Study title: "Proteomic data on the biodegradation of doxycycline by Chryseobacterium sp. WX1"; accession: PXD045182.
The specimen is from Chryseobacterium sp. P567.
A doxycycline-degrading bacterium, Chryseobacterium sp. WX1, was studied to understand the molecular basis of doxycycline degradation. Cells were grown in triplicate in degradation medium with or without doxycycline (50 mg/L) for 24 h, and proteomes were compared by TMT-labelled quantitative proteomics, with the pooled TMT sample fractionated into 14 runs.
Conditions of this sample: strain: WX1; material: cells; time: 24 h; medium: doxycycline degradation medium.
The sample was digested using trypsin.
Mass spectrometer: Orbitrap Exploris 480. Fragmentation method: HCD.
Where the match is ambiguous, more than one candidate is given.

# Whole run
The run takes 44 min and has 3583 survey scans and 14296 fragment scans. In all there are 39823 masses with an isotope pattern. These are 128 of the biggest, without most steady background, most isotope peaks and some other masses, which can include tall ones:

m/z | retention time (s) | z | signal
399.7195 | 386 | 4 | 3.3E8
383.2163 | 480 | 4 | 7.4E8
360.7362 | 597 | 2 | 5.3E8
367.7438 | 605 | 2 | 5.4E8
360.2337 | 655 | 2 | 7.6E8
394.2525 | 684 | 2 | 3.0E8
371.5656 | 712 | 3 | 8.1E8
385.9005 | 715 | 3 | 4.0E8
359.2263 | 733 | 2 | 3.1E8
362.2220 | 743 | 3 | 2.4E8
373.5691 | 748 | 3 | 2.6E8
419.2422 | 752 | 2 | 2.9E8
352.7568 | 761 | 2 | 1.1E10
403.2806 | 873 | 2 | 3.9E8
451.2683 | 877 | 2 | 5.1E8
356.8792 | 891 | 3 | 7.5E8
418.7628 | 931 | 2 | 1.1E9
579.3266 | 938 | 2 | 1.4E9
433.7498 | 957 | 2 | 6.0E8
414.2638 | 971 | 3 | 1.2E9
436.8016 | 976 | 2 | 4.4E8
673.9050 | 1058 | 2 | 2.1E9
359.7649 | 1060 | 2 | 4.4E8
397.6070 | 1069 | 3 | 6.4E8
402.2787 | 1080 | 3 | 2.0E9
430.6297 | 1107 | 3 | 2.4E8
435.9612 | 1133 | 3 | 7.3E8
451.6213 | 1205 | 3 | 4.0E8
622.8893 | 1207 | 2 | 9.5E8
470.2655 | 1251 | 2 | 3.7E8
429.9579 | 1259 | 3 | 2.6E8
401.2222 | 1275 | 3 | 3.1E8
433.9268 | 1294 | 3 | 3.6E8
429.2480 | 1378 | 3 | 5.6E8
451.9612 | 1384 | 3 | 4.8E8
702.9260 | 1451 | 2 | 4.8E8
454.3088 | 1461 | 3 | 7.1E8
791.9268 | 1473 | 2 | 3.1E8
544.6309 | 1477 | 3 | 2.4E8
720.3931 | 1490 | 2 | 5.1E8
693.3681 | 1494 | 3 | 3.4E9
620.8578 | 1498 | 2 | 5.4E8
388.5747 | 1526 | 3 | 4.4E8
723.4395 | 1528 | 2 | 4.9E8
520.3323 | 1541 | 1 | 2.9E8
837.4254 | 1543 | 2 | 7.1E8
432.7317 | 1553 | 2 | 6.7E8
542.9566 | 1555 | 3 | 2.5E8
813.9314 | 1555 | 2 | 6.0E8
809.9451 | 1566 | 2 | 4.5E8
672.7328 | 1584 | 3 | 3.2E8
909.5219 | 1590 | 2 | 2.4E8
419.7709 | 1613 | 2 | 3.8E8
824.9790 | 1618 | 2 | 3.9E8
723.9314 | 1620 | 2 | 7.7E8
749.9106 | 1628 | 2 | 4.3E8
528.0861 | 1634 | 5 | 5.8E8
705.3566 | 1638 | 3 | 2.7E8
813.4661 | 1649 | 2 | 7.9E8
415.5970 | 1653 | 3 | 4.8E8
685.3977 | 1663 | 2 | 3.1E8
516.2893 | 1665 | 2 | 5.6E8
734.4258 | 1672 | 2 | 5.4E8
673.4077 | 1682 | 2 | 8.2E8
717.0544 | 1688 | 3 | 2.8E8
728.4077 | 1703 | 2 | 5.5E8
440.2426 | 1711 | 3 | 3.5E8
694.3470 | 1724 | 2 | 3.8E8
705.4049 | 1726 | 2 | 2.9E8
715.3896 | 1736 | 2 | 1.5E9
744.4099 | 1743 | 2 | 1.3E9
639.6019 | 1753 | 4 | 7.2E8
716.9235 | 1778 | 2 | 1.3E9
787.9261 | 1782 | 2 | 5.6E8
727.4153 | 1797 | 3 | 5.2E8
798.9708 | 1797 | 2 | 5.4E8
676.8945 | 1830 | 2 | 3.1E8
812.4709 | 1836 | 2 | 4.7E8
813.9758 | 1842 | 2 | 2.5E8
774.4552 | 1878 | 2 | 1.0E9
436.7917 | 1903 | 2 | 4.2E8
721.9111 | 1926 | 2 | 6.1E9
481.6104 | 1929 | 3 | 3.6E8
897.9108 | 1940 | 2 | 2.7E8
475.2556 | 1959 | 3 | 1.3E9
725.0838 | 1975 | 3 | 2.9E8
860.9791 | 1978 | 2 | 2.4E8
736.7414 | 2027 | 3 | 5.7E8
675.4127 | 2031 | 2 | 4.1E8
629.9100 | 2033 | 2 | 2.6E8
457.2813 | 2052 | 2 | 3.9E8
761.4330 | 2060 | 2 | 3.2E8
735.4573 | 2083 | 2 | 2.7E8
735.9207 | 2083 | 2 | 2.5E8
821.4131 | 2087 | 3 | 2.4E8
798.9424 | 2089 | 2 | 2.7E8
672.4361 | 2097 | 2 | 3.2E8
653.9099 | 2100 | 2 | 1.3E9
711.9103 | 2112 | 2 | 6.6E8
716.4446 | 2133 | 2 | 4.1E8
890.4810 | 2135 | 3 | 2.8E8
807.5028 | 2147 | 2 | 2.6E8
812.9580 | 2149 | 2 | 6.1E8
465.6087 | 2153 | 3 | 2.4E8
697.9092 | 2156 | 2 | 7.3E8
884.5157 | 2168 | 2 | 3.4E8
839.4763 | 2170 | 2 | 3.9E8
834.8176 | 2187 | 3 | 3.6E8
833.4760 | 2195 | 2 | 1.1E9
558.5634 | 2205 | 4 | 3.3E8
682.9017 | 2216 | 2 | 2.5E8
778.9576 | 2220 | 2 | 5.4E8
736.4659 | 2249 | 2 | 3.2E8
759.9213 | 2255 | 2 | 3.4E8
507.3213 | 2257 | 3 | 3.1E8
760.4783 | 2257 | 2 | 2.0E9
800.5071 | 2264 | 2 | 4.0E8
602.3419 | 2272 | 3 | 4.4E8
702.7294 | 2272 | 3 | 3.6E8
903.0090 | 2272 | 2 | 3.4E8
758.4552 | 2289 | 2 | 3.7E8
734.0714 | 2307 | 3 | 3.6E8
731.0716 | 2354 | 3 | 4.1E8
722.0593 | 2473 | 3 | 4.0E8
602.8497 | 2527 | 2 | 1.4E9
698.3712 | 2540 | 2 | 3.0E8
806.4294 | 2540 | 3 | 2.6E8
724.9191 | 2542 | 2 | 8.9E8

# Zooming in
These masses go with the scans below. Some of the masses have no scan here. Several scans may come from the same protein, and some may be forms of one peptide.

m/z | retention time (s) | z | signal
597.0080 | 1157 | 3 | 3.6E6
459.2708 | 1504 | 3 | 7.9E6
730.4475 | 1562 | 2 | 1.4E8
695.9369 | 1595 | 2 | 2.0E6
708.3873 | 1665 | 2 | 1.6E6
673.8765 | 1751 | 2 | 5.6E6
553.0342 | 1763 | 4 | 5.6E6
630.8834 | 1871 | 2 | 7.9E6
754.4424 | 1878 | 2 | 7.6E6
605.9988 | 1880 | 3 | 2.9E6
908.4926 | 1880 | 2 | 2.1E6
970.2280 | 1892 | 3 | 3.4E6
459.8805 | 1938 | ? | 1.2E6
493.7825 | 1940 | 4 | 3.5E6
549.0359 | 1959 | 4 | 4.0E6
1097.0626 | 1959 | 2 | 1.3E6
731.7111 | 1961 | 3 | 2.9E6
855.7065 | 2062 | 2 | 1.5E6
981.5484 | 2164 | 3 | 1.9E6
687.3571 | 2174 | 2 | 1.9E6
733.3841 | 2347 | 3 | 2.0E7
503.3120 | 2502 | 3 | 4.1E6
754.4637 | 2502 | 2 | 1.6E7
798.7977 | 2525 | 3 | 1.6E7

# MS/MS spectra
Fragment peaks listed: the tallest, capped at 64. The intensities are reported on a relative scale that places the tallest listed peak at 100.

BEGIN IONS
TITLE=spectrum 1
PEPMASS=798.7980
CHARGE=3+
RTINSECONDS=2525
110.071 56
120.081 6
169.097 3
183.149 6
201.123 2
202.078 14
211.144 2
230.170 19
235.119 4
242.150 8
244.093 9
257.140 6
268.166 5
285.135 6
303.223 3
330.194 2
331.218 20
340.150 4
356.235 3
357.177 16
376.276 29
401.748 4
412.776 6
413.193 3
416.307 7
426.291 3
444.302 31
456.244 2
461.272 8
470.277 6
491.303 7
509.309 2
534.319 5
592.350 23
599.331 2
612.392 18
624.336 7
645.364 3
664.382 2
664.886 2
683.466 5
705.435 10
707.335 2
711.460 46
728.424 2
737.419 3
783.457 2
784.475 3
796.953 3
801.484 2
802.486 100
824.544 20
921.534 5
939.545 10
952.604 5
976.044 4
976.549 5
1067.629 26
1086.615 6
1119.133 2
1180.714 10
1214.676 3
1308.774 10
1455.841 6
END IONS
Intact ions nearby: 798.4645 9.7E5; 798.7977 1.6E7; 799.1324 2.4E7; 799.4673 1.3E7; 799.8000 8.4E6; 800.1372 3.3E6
Possible peptides:
#1 [+229.1629]-TIPAVLQDIQFHPITDK[+229.1629] 99%
Protein: Large ribosomal subunit protein bL25 (rplY, A0A411DRM7, Chryseobacterium indologenes)
Peak identities:
110.071,Imm-H
120.081,Imm-F
169.097,int PA
183.149,int IP-CO
211.144,int IP
230.170,tag ion
235.119,int HP
242.150,int LQ
244.093,int QD
257.140,int FH-CO
268.166,int PAV
285.135,int FH
303.223,a1
331.218,b1
357.177,int LQD
376.276,y1
401.748,y5²⁺
413.193,int QFH
416.307,a2
426.291,b2-H2O
444.302,b2
456.244,int VLQD
461.272,y6-H2O²⁺
470.277,y6²⁺
491.303,y2
509.309,int PAVLQ
592.350,y3
599.331,y8-NH3²⁺
612.392,b4
624.336,int PAVLQD
664.382,y9²⁺
664.886,y9²⁺ iso1
683.466,a5
705.435,y4
711.460,b5
784.475,y5-H2O
796.953,b12²⁺
802.486,y5
824.544,b6
921.534,y6-H2O
939.545,y6
952.604,b7
976.044,y15²⁺
976.549,y15²⁺ iso1
1067.629,b8
1086.615,y7
1180.714,b9
1214.676,y8
1308.774,b10
1455.841,b11

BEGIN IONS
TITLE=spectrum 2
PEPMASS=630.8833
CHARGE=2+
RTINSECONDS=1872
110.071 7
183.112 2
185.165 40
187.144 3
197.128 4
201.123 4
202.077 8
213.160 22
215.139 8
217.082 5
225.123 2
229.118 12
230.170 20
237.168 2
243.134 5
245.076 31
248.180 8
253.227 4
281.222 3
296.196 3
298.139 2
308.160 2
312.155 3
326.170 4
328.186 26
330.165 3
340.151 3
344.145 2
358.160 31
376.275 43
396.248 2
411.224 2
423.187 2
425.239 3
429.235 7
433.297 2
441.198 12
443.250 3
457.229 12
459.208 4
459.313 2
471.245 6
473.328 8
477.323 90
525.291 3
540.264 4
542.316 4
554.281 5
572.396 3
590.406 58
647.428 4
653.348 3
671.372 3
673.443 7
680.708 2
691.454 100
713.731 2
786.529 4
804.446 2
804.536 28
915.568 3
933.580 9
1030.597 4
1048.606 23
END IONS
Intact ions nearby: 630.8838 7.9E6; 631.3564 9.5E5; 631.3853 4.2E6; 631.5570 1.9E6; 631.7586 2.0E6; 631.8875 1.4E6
Possible peptides:
#1 VLDELTLTK[+229.1629] 99%
Protein: Keratin, type I cytoskeletal 10 (KRT10, P13645, Homo sapiens) (or a close relative), a common contaminant
Peak identities:
185.165,a2
187.144,int LT-CO
197.128,int LT-H2O
201.123,int LD-CO
213.160,b2
215.139,int LT
217.082,int DE-CO
225.123,int EL-H2O
229.118,int LD
230.170,tag ion
243.134,int EL
245.076,int DE
328.186,b3
340.151,int LDE-H2O
358.160,int LDE
376.275,y1
429.235,a4
457.229,b4
459.208,int DELT
459.313,y2-H2O
471.245,int LDEL
477.323,y2
572.396,y3-H2O
590.406,y3
653.348,b6-H2O
673.443,y4-H2O
691.454,y4
786.529,y5-H2O
804.536,y5
915.568,y6-H2O
933.580,y6
1030.597,y7-H2O
1048.606,y7

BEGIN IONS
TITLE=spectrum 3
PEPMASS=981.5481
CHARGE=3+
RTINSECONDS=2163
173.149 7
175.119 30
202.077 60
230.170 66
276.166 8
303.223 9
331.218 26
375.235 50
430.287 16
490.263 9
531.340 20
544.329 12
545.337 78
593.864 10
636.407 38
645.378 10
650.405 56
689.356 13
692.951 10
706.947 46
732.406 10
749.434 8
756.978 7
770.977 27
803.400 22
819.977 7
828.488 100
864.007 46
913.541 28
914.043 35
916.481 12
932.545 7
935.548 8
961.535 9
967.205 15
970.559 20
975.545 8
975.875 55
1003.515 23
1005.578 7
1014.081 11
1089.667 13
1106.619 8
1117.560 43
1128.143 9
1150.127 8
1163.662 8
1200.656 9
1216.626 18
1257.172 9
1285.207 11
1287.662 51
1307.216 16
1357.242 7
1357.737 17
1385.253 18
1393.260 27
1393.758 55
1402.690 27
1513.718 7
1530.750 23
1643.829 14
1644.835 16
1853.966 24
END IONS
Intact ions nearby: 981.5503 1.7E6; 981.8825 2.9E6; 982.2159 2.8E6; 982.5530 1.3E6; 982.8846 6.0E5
Possible peptides:
#1 [+229.1629]-TVNTSK[+229.1629]PILQDAVNSLNAQDVTR 99%
Protein: DUF4197 family protein (EU348_03045, A0A411DIJ7, Chryseobacterium indologenes)
Peak identities:
175.119,y1
230.170,tag ion
276.166,y2
303.223,a1
331.218,b1
375.235,y3
430.287,b2
490.263,y4
544.329,b3
545.337,b6²⁺
593.864,b7²⁺
645.378,b4
650.405,b8²⁺
689.356,y6
706.947,b9²⁺
732.406,b5
770.977,b10²⁺
803.400,y7
819.977,b11-NH3²⁺
828.488,b11²⁺
864.007,b12²⁺
913.541,b13²⁺
914.043,b13²⁺ iso1
916.481,y8
970.559,b14²⁺
975.545,parent-H2O³⁺
975.875,parent-NH3³⁺
1003.515,y9
1014.081,b15²⁺
1089.667,b6
1117.560,y10
1216.626,y11
1257.172,y21²⁺
1287.662,y12
1402.690,y13
1513.718,y14-NH3
1530.750,y14
1643.829,y15
1644.835,y15 iso1
1853.966,y17

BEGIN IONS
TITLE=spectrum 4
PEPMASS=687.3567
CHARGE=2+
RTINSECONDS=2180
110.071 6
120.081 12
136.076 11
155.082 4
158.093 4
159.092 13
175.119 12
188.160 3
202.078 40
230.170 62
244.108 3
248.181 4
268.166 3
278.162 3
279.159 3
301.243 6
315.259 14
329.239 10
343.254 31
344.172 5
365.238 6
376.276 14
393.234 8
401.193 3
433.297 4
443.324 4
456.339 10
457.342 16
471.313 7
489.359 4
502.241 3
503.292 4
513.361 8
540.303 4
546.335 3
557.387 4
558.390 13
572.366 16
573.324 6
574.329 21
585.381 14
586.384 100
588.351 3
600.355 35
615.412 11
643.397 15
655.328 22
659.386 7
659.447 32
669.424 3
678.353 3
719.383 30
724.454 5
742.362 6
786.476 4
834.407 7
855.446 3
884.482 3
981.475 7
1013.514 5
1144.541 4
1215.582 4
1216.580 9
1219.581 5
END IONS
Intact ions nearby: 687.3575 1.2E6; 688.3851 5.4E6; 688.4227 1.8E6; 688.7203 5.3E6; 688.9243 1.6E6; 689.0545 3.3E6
Possible peptides:
#1 [+229.1629]-YFN[+0.9840]SITGWR 99%
Protein: DUF3127 domain-containing protein (EU348_19405, A0A411DS75, Chryseobacterium indologenes)
Peak identities:
120.081,Imm-F
136.076,Imm-Y
158.093,y1-NH3
159.092,Imm-W
175.119,y1
230.170,tag ion
344.172,y2-NH3
365.238,a1
393.234,b1
401.193,y3-NH3
502.241,y4-NH3
540.303,b2
655.328,b3
678.353,parent-H2O²⁺
719.383,y6
742.362,b4
834.407,y7
855.446,b5
981.475,y8
1013.514,b7

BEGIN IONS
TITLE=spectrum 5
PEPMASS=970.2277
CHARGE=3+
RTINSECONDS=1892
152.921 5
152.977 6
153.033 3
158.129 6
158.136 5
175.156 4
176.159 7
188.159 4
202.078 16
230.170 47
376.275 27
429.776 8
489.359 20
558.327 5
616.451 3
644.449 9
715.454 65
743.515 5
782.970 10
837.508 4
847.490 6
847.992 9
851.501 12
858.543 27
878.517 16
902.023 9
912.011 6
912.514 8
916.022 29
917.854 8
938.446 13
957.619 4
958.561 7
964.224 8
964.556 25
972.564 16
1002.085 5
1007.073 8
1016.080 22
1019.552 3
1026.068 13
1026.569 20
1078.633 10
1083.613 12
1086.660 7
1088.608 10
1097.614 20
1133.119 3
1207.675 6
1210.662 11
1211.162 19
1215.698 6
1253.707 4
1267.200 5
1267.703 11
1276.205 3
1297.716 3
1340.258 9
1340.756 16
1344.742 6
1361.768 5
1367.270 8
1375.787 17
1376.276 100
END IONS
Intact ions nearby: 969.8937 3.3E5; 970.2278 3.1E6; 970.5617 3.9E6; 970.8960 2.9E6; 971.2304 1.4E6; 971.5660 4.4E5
Possible peptides:
#1 [+229.1629]-GK[+229.1629]VDVEEEK[+229.1629]EISYPEIK[+229.1629] 99%
Protein: Ribosome maturation factor RimP (rimP, A0A411DR22, Chryseobacterium indologenes)
Peak identities:
230.170,tag ion
376.275,y1
429.776,b4²⁺
489.359,y2
616.451,a2
644.449,b2
715.454,y4
743.515,b3
782.970,y9²⁺
847.490,y10²⁺
847.992,y10²⁺ iso1
851.501,b9²⁺
858.543,b4
878.517,y5
912.011,y11²⁺
912.514,y11²⁺ iso1
916.022,b10²⁺
957.619,b5
964.224,parent-H2O³⁺
964.556,parent-NH3³⁺
972.564,b11²⁺
1007.073,b12-H2O²⁺
1016.080,b12²⁺
1026.068,y13²⁺
1026.569,y13²⁺ iso1
1078.633,y7
1086.660,b6
1088.608,b13-H2O²⁺
1097.614,b13²⁺
1133.119,y15²⁺
1207.675,y8
1210.662,b15²⁺
1211.162,b15²⁺ iso1
1215.698,b7
1267.200,b16²⁺
1267.703,b16²⁺ iso1
1344.742,b8

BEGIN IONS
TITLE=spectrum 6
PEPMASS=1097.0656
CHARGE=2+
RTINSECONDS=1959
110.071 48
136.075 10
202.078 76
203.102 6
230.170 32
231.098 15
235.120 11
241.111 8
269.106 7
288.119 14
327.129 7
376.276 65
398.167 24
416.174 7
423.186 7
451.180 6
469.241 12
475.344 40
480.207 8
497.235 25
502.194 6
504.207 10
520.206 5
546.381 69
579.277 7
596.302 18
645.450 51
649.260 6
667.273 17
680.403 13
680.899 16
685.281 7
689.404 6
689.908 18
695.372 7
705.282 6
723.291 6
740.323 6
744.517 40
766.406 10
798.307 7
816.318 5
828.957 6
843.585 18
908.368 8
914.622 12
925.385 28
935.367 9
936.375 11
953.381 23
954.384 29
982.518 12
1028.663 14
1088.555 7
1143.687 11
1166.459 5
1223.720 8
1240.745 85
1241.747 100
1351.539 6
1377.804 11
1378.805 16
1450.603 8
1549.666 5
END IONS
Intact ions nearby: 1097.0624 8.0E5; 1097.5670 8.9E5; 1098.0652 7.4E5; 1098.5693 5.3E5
Possible peptides:
#1 TEGYSFMHPDNAVVVAVK[+229.1629] 99%
Protein: Large ribosomal subunit protein bL25 (rplY, A0A411DRM7, Chryseobacterium indologenes)
Peak identities:
110.071,Imm-H
136.075,Imm-Y
203.102,a2
230.170,tag ion
231.098,b2
235.120,int HP
241.111,int MH-CO
269.106,int MH
288.119,b3
327.129,int PDN
376.276,y1
398.167,int PDNA
416.174,int FMH
423.186,a4
451.180,b4
475.344,y2
497.235,int PDNAV
520.206,b5-H2O
546.381,y3
596.302,int PDNAVV
645.450,y4
667.273,b6-H2O
680.403,y11-H2O²⁺
680.899,y11-H2O²⁺ iso1
685.281,b6
689.404,y11²⁺
744.517,y5
798.307,b7-H2O
816.318,b7
843.585,y6
914.622,y7
925.385,a8
935.367,b8-H2O
953.381,b8
1028.663,y8
1088.555,parent-NH3²⁺
1143.687,y9
1223.720,y10-NH3
1240.745,y10
1241.747,y10 iso1
1377.804,y11
1378.805,y11 iso1

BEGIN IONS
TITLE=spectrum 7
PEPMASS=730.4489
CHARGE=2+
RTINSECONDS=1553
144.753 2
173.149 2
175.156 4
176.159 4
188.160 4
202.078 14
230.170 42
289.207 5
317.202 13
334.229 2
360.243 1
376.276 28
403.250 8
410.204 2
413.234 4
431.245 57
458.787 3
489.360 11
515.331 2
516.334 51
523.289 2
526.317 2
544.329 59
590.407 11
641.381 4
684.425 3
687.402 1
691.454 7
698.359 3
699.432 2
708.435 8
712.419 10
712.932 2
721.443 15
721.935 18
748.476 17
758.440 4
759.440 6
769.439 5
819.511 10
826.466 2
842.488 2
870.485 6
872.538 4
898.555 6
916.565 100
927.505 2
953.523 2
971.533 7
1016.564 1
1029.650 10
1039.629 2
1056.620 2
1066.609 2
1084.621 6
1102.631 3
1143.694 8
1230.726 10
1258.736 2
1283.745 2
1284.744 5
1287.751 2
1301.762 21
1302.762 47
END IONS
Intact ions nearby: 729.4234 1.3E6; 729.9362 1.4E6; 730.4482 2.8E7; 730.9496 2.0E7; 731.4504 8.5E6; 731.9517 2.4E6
Possible peptides:
#1 [+229.1629]-SNLPAGTTLK[+229.1629] 99%
Protein: Multifunctional fusion protein (secD, A0A411DM27, Chryseobacterium indologenes)
Peak identities:
230.170,tag ion
289.207,a1
317.202,b1
376.276,y1
403.250,a2
413.234,b2-H2O
431.245,b2
458.787,y7²⁺
489.360,y2
515.331,y8²⁺
516.334,a3
526.317,b3-H2O
544.329,b3
590.407,y3
641.381,b4
684.425,a5
691.454,y4
712.419,b5
721.443,parent-H2O²⁺
721.935,parent-NH3²⁺
748.476,y5
769.439,b6
819.511,y6
842.488,a7
870.485,b7
898.555,y7-H2O
916.565,y7
953.523,b8-H2O
971.533,b8
1029.650,y8
1056.620,a9
1066.609,b9-H2O
1084.621,b9
1143.694,y9

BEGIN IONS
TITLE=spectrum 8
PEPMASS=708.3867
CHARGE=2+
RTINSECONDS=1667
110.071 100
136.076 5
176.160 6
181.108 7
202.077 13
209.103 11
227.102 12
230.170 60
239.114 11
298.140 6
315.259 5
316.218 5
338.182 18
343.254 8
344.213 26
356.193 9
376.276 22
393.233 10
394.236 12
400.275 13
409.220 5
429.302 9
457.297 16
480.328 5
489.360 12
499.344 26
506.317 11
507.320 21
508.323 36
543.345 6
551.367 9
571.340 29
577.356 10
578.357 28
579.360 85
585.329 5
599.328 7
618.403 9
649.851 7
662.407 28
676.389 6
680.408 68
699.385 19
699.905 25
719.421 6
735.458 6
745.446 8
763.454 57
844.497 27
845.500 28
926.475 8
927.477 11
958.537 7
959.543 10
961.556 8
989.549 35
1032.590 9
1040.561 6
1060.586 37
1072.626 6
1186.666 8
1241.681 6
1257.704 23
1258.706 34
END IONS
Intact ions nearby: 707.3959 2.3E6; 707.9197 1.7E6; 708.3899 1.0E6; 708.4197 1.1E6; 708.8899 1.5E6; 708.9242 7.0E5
Possible peptides:
#1 [+229.1629]-GLVYTPEAHTV 99%
Protein: Large ribosomal subunit protein bL25 (rplY, A0A411DRM7, Chryseobacterium indologenes)
Peak identities:
110.071,Imm-H
136.076,Imm-Y
230.170,tag ion
298.140,int PEA
338.182,y3-H2O
356.193,y3
400.275,b2
409.220,y4-H2O
499.344,b3
599.328,b9²⁺
649.851,b10²⁺
662.407,b4
699.385,parent-H2O²⁺
735.458,a5
745.446,b5-H2O
763.454,b5
961.556,a7
989.549,b7
1032.590,a8
1060.586,b8

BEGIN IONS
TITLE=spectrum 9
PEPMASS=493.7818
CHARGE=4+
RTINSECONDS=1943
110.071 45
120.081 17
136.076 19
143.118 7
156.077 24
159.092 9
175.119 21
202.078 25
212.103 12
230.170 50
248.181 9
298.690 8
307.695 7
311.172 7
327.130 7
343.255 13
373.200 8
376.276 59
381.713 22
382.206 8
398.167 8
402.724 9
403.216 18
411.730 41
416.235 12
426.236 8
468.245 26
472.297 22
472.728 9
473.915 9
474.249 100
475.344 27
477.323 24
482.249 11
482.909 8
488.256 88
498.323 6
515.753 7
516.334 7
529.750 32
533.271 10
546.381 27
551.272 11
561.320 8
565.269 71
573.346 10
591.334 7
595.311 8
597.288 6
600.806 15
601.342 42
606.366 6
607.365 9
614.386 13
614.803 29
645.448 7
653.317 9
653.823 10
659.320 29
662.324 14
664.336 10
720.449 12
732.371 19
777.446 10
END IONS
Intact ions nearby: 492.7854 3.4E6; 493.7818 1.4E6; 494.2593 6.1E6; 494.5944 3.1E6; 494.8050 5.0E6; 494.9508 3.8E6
Compared with scan 6, this peptide measures about 221.02 Da lighter. The peaks in common include scan 6's y1, y2, y3 and y4. Shifted by that mass: scan 6's b7 to 595.311 (b3 here), b8 to 732.371 (b4 here).
Possible peptides:
#1 [+229.1629]-SFMHPDNAVVVAVK[+229.1629] 99%
Protein: Large ribosomal subunit protein bL25 (rplY, A0A411DRM7, Chryseobacterium indologenes)
Peak identities:
110.071,Imm-H
120.081,Imm-F
230.170,tag ion
327.130,int PDN
376.276,y1
398.167,int PDNA
472.728,b6²⁺
475.344,y2
529.750,b7²⁺
546.381,y3
565.269,b8²⁺
595.311,b3
614.803,b9²⁺
645.448,y4
664.336,b10²⁺
732.371,b4

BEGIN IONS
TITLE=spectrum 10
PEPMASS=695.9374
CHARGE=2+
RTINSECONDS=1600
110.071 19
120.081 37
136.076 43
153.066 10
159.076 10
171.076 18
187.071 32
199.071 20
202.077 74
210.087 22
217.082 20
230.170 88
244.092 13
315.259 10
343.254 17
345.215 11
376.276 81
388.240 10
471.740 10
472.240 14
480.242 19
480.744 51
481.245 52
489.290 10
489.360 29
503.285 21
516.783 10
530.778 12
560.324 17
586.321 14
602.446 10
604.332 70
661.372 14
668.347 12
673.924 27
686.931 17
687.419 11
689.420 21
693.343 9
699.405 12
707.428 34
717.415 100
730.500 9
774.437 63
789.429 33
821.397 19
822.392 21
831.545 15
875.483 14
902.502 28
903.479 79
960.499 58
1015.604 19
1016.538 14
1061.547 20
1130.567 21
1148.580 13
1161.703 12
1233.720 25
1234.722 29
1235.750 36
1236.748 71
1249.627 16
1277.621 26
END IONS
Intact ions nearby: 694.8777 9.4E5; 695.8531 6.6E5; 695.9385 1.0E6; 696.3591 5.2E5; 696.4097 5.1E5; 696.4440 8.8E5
Possible peptides:
#1 [+229.1629]-GTTATQILK[+229.1629] 99%
Protein: DUF4197 family protein (EU348_03045, A0A411DIJ7, Chryseobacterium indologenes)
Peak identities:
230.170,tag ion
376.276,y1
388.240,b2
489.290,b3
489.360,y2
560.324,b4
602.446,y3
661.372,b5
686.931,parent-H2O²⁺
687.419,parent-NH3²⁺
730.500,y4
789.429,b6
831.545,y5
902.502,b7
1015.604,b8

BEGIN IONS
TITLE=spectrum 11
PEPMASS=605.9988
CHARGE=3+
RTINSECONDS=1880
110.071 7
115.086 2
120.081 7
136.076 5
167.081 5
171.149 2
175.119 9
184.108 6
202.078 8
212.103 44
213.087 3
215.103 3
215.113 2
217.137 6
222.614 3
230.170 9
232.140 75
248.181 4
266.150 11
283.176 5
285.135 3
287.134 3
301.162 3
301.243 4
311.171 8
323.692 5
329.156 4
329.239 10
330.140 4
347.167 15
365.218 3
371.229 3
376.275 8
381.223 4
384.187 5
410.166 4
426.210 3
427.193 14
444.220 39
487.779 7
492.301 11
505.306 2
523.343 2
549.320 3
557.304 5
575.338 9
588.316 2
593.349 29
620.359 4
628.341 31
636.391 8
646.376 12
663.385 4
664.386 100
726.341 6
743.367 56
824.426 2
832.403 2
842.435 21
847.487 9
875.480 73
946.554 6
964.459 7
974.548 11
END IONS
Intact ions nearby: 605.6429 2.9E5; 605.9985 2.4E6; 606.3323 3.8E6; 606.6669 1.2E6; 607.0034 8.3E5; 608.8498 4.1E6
Possible peptides:
#1 [+229.1629]-VYTAPNVVN[+0.9840]AIPN[+0.9840]GR 99%
Protein: Multifunctional fusion protein (secD, A0A411DM27, Chryseobacterium indologenes)
Peak identities:
136.076,Imm-Y
175.119,y1
184.108,int PN-CO
212.103,int PN
213.087,int PN[+0.9840]
215.103,int VN[+0.9840]
215.113,y2-NH3
222.614,y4²⁺
230.170,tag ion
232.140,y2
301.243,a1
311.171,int PNV
329.156,y3-H2O
329.239,b1
330.140,y3-NH3
347.167,y3
384.187,int TAPN
426.210,y4-H2O
427.193,y4-NH3
444.220,y4
492.301,b2
557.304,y5
575.338,b3-H2O
593.349,b3
628.341,y6
636.391,a4
646.376,b4-H2O
664.386,b4
726.341,y7-NH3
743.367,y7
842.435,y8
847.487,a6
875.480,b6
946.554,a7
974.548,b7

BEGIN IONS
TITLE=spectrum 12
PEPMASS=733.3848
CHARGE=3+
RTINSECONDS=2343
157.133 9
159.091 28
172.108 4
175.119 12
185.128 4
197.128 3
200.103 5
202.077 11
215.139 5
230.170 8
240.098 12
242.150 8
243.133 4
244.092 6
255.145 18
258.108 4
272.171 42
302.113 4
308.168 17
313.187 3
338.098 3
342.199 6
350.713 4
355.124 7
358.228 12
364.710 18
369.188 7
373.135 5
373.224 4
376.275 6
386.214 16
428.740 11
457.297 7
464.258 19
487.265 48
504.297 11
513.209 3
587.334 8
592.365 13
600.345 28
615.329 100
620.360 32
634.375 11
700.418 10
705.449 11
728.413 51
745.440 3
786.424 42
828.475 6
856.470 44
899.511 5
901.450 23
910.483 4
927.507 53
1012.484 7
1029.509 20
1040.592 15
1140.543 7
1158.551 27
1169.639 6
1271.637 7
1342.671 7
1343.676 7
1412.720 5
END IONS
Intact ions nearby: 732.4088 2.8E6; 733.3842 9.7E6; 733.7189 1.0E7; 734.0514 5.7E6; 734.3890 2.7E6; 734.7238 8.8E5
Possible peptides:
#1 [+229.1629]-QEQIQAIEQDWLTNPR 99%
Protein: Isocitrate lyase (aceA, A0A411DK10, Chryseobacterium indologenes)
Peak identities:
157.133,int AI-CO
159.091,Imm-W
172.108,int QA-CO
175.119,y1
185.128,int AI
197.128,int LT-H2O
200.103,int QA
215.139,int LT
230.170,tag ion
240.098,int EQ-H2O
242.150,int QI
243.133,int IE
244.092,int QD
255.145,y2-NH3
258.108,int EQ
272.171,y2
302.113,int DW
313.187,int IQA
355.124,int EQD-H2O
358.228,b1
369.188,y3-NH3
373.135,int EQD
386.214,y3
587.334,a3
600.345,y5
615.329,b3
700.418,a4
728.413,b4
786.424,y6
828.475,a5
856.470,b5
899.511,a6
901.450,y7
910.483,b6-NH3
927.507,b6
1012.484,y8-NH3
1029.509,y8
1040.592,b7
1140.543,y9-H2O
1158.551,y9
1169.639,b8
1271.637,y10
1342.671,y11
1343.676,y11 iso1
1412.720,b10

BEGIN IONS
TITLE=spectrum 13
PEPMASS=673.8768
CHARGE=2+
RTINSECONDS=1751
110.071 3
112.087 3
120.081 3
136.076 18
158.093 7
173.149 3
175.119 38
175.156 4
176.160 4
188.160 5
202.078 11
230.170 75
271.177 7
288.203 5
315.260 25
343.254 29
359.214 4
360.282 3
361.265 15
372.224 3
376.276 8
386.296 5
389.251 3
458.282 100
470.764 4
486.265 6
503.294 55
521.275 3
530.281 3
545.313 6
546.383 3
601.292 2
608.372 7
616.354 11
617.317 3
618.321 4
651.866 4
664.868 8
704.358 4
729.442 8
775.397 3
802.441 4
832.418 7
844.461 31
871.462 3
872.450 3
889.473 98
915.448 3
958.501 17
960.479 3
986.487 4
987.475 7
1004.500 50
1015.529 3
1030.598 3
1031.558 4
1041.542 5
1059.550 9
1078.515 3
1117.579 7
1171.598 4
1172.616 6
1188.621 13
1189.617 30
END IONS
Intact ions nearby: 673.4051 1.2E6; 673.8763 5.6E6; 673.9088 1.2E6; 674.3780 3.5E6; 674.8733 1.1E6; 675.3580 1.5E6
Possible peptides:
#1 [+229.1629]-IN[+0.9840]SALDNTLR 99%
Protein: Type IX secretion system outer membrane channel protein PorV (porV, A0A411DIV8, Chryseobacterium indologenes)
Peak identities:
112.087,Imm-R-NH3
158.093,y1-NH3
175.119,y1
230.170,tag ion
271.177,y2-NH3
288.203,y2
315.260,a1
343.254,b1
372.224,y3-NH3
389.251,y3
458.282,b2
486.265,y4-NH3
503.294,y4
545.313,b3
601.292,y5-NH3
616.354,b4
618.321,y5
664.868,parent-H2O²⁺
729.442,b5
802.441,y7
844.461,b6
871.462,y8-H2O
872.450,y8-NH3
889.473,y8
958.501,b7
986.487,y9-H2O
987.475,y9-NH3
1004.500,y9
1031.558,a8
1041.542,b8-H2O
1059.550,b8

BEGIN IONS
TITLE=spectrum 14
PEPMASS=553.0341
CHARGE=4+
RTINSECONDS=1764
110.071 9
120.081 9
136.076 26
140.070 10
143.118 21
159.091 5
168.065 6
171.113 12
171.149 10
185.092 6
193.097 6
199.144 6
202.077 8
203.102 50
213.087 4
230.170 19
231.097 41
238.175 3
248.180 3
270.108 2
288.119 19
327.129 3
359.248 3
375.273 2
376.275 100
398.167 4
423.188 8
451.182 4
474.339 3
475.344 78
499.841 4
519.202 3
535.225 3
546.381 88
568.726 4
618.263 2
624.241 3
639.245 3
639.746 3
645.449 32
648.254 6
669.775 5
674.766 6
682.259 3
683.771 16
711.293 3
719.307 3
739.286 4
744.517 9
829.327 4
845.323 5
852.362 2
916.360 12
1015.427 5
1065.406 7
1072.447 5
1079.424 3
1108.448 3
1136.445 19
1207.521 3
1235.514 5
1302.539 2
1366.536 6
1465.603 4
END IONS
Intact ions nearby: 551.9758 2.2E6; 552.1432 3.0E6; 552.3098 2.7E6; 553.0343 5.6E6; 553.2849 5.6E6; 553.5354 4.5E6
Compared with scan 6, this peptide measures about 15.99 Da heavier. Recurring here: scan 6's b2, b3, b4, y1, y2, y3, y4 and y5.
Possible peptides:
#1 TEGYSFM[+15.9949]HPDNAVVVAVK[+229.1629] 98%
Protein: Large ribosomal subunit protein bL25 (rplY, A0A411DRM7, Chryseobacterium indologenes)
Peak identities:
110.071,Imm-H
120.081,Imm-F
136.076,Imm-Y
143.118,int AV-CO
171.113,int AV
171.149,int VV-CO
199.144,int VV
203.102,a2
213.087,b2-H2O
230.170,tag ion
231.097,b2
238.175,y2²⁺
270.108,b3-H2O
288.119,b3
327.129,int PDN
359.248,y1-NH3
376.275,y1
398.167,int PDNA
423.188,a4
451.182,b4
475.344,y2
519.202,int SFM[+15.9949]H
546.381,y3
639.245,b11-H2O²⁺
639.746,b11-NH3²⁺
645.449,y4
648.254,b11²⁺
674.766,b12-H2O²⁺
683.771,b12²⁺
744.517,y5
1302.539,b12-CH4SO
1366.536,b12
1465.603,b13

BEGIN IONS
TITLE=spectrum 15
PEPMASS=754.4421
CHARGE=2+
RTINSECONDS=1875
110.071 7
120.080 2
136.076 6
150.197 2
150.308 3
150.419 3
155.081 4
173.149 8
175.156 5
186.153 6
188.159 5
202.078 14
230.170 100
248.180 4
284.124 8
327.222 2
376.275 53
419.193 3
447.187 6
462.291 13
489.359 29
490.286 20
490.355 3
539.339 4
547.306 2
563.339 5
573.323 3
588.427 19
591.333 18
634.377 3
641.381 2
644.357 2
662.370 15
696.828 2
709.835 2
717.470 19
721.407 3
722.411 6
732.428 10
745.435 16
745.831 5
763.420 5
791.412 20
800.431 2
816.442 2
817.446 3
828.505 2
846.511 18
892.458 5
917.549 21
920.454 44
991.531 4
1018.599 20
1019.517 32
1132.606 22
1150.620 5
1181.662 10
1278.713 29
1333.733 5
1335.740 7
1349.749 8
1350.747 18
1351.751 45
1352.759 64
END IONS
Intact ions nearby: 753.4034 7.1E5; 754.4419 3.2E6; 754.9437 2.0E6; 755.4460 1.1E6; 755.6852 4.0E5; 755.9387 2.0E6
Possible peptides:
#1 [+229.1629]-PYTAEEVLK[+229.1629] 99%
Protein: Isocitrate lyase (aceA, A0A411DK10, Chryseobacterium indologenes)
Peak identities:
136.076,Imm-Y
230.170,tag ion
327.222,b1
376.275,y1
462.291,a2
489.359,y2
490.286,b2
563.339,a3
573.323,b3-H2O
588.427,y3
591.333,b3
634.377,a4
644.357,b4-H2O
662.370,b4
717.470,y4
745.435,parent-H2O²⁺
763.420,a5
791.412,b5
828.505,y5-H2O
846.511,y5
892.458,a6
917.549,y6
920.454,b6
991.531,a7
1018.599,y7
1019.517,b7
1132.606,b8
1181.662,y8

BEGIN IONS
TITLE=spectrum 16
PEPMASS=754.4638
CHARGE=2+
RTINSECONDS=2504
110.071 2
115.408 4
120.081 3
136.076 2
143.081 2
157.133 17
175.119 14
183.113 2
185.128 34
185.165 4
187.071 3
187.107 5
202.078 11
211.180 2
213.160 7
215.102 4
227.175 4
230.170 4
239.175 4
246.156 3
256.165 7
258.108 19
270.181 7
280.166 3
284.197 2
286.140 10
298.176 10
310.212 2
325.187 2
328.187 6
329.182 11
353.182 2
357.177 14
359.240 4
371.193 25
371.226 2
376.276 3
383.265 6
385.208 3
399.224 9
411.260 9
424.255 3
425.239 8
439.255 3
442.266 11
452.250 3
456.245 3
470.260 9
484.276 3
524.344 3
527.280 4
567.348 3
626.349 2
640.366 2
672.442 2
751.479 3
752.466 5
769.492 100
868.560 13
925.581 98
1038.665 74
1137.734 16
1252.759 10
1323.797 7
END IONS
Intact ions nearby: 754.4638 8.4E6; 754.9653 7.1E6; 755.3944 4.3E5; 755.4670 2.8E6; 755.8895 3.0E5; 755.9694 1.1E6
Possible peptides:
#1 LAADVLGVPSLIIAR 99%
Protein: Isocitrate lyase (aceA, A0A411DK10, Chryseobacterium indologenes)
Peak identities:
143.081,int AA
157.133,a2
175.119,y1
185.128,b2
185.165,int VL-CO
187.071,int AD
187.107,int DV-CO
213.160,int VL
215.102,int DV
227.175,int LI
246.156,y2
256.165,b3
258.108,int AAD
270.181,int VLG
280.166,int PSL-H2O
286.140,int ADV
298.176,int PSL
328.187,int DVL
353.182,b4-H2O
357.177,int AADV
359.240,y3
371.193,b4
385.208,int DVLG
399.224,int ADVL
411.260,int PSLI
442.266,a5
452.250,b5-H2O
470.260,b5
524.344,int PSLII
640.366,b7
672.442,y6
751.479,y7-H2O
752.466,y7-NH3
769.492,y7
868.560,y8
925.581,y9
1038.665,y10
1137.734,y11
1252.759,y12
1323.797,y13

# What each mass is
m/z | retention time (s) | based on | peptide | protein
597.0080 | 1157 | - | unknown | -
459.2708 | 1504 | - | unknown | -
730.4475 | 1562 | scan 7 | [+229.1629]-SNLPAGTTLK[+229.1629] | secD
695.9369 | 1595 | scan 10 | [+229.1629]-GTTATQILK[+229.1629] | DUF4197 family protein (A0A411DIJ7)
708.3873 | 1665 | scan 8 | [+229.1629]-GLVYTPEAHTV | rplY
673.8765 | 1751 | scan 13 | [+229.1629]-IN[+0.9840]SALDNTLR | porV
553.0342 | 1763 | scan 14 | TEGYSFM[+15.9949]HPDNAVVVAVK[+229.1629] | rplY
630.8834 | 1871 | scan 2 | VLDELTLTK[+229.1629] | KRT10 of Homo sapiens (or a close relative), a contaminant
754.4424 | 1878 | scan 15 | [+229.1629]-PYTAEEVLK[+229.1629] | aceA
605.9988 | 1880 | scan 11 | [+229.1629]-VYTAPNVVN[+0.9840]AIPN[+0.9840]GR | secD
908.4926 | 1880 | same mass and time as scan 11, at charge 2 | [+229.1629]-VYTAPNVVN[+0.9840]AIPN[+0.9840]GR | secD
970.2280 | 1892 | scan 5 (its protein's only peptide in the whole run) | [+229.1629]-GK[+229.1629]VDVEEEK[+229.1629]EISYPEIK[+229.1629] | rimP (rests on one peptide)
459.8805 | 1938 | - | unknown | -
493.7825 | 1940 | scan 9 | [+229.1629]-SFMHPDNAVVVAVK[+229.1629] | rplY
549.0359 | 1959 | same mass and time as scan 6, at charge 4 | TEGYSFMHPDNAVVVAVK[+229.1629] | rplY
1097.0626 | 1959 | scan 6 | TEGYSFMHPDNAVVVAVK[+229.1629] | rplY
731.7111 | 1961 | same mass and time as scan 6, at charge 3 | TEGYSFMHPDNAVVVAVK[+229.1629] | rplY
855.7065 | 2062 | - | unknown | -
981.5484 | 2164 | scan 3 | [+229.1629]-TVNTSK[+229.1629]PILQDAVNSLNAQDVTR | DUF4197 family protein (A0A411DIJ7)
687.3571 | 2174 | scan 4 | [+229.1629]-YFN[+0.9840]SITGWR | DUF3127 domain-containing protein (A0A411DS75)
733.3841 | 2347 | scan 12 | [+229.1629]-QEQIQAIEQDWLTNPR | aceA
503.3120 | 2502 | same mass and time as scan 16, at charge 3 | LAADVLGVPSLIIAR | aceA
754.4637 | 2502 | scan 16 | LAADVLGVPSLIIAR | aceA
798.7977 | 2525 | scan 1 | [+229.1629]-TIPAVLQDIQFHPITDK[+229.1629] | rplY

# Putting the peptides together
- Scans 1, 6, 8, 9 and 14: 4 peptides of Large ribosomal subunit protein bL25 (rplY, A0A411DRM7, Chryseobacterium indologenes). These scans cover residues 50-60, 68-84 and 160-177 of its 215 residues.
- Scans 3 and 10: 2 peptides of DUF4197 family protein (EU348_03045, A0A411DIJ7, Chryseobacterium indologenes). These scans cover residues 102-124 and 128-136 of its 223 residues.
- Scans 7 and 11: 2 peptides of Multifunctional fusion protein (secD, A0A411DM27, Chryseobacterium indologenes). These scans cover residues 400-414 and 747-756 of its 969 residues.
- Scans 12, 15 and 16: 3 peptides of Isocitrate lyase (aceA, A0A411DK10, Chryseobacterium indologenes). These scans cover residues 5-20, 27-35 and 211-225 of its 426 residues.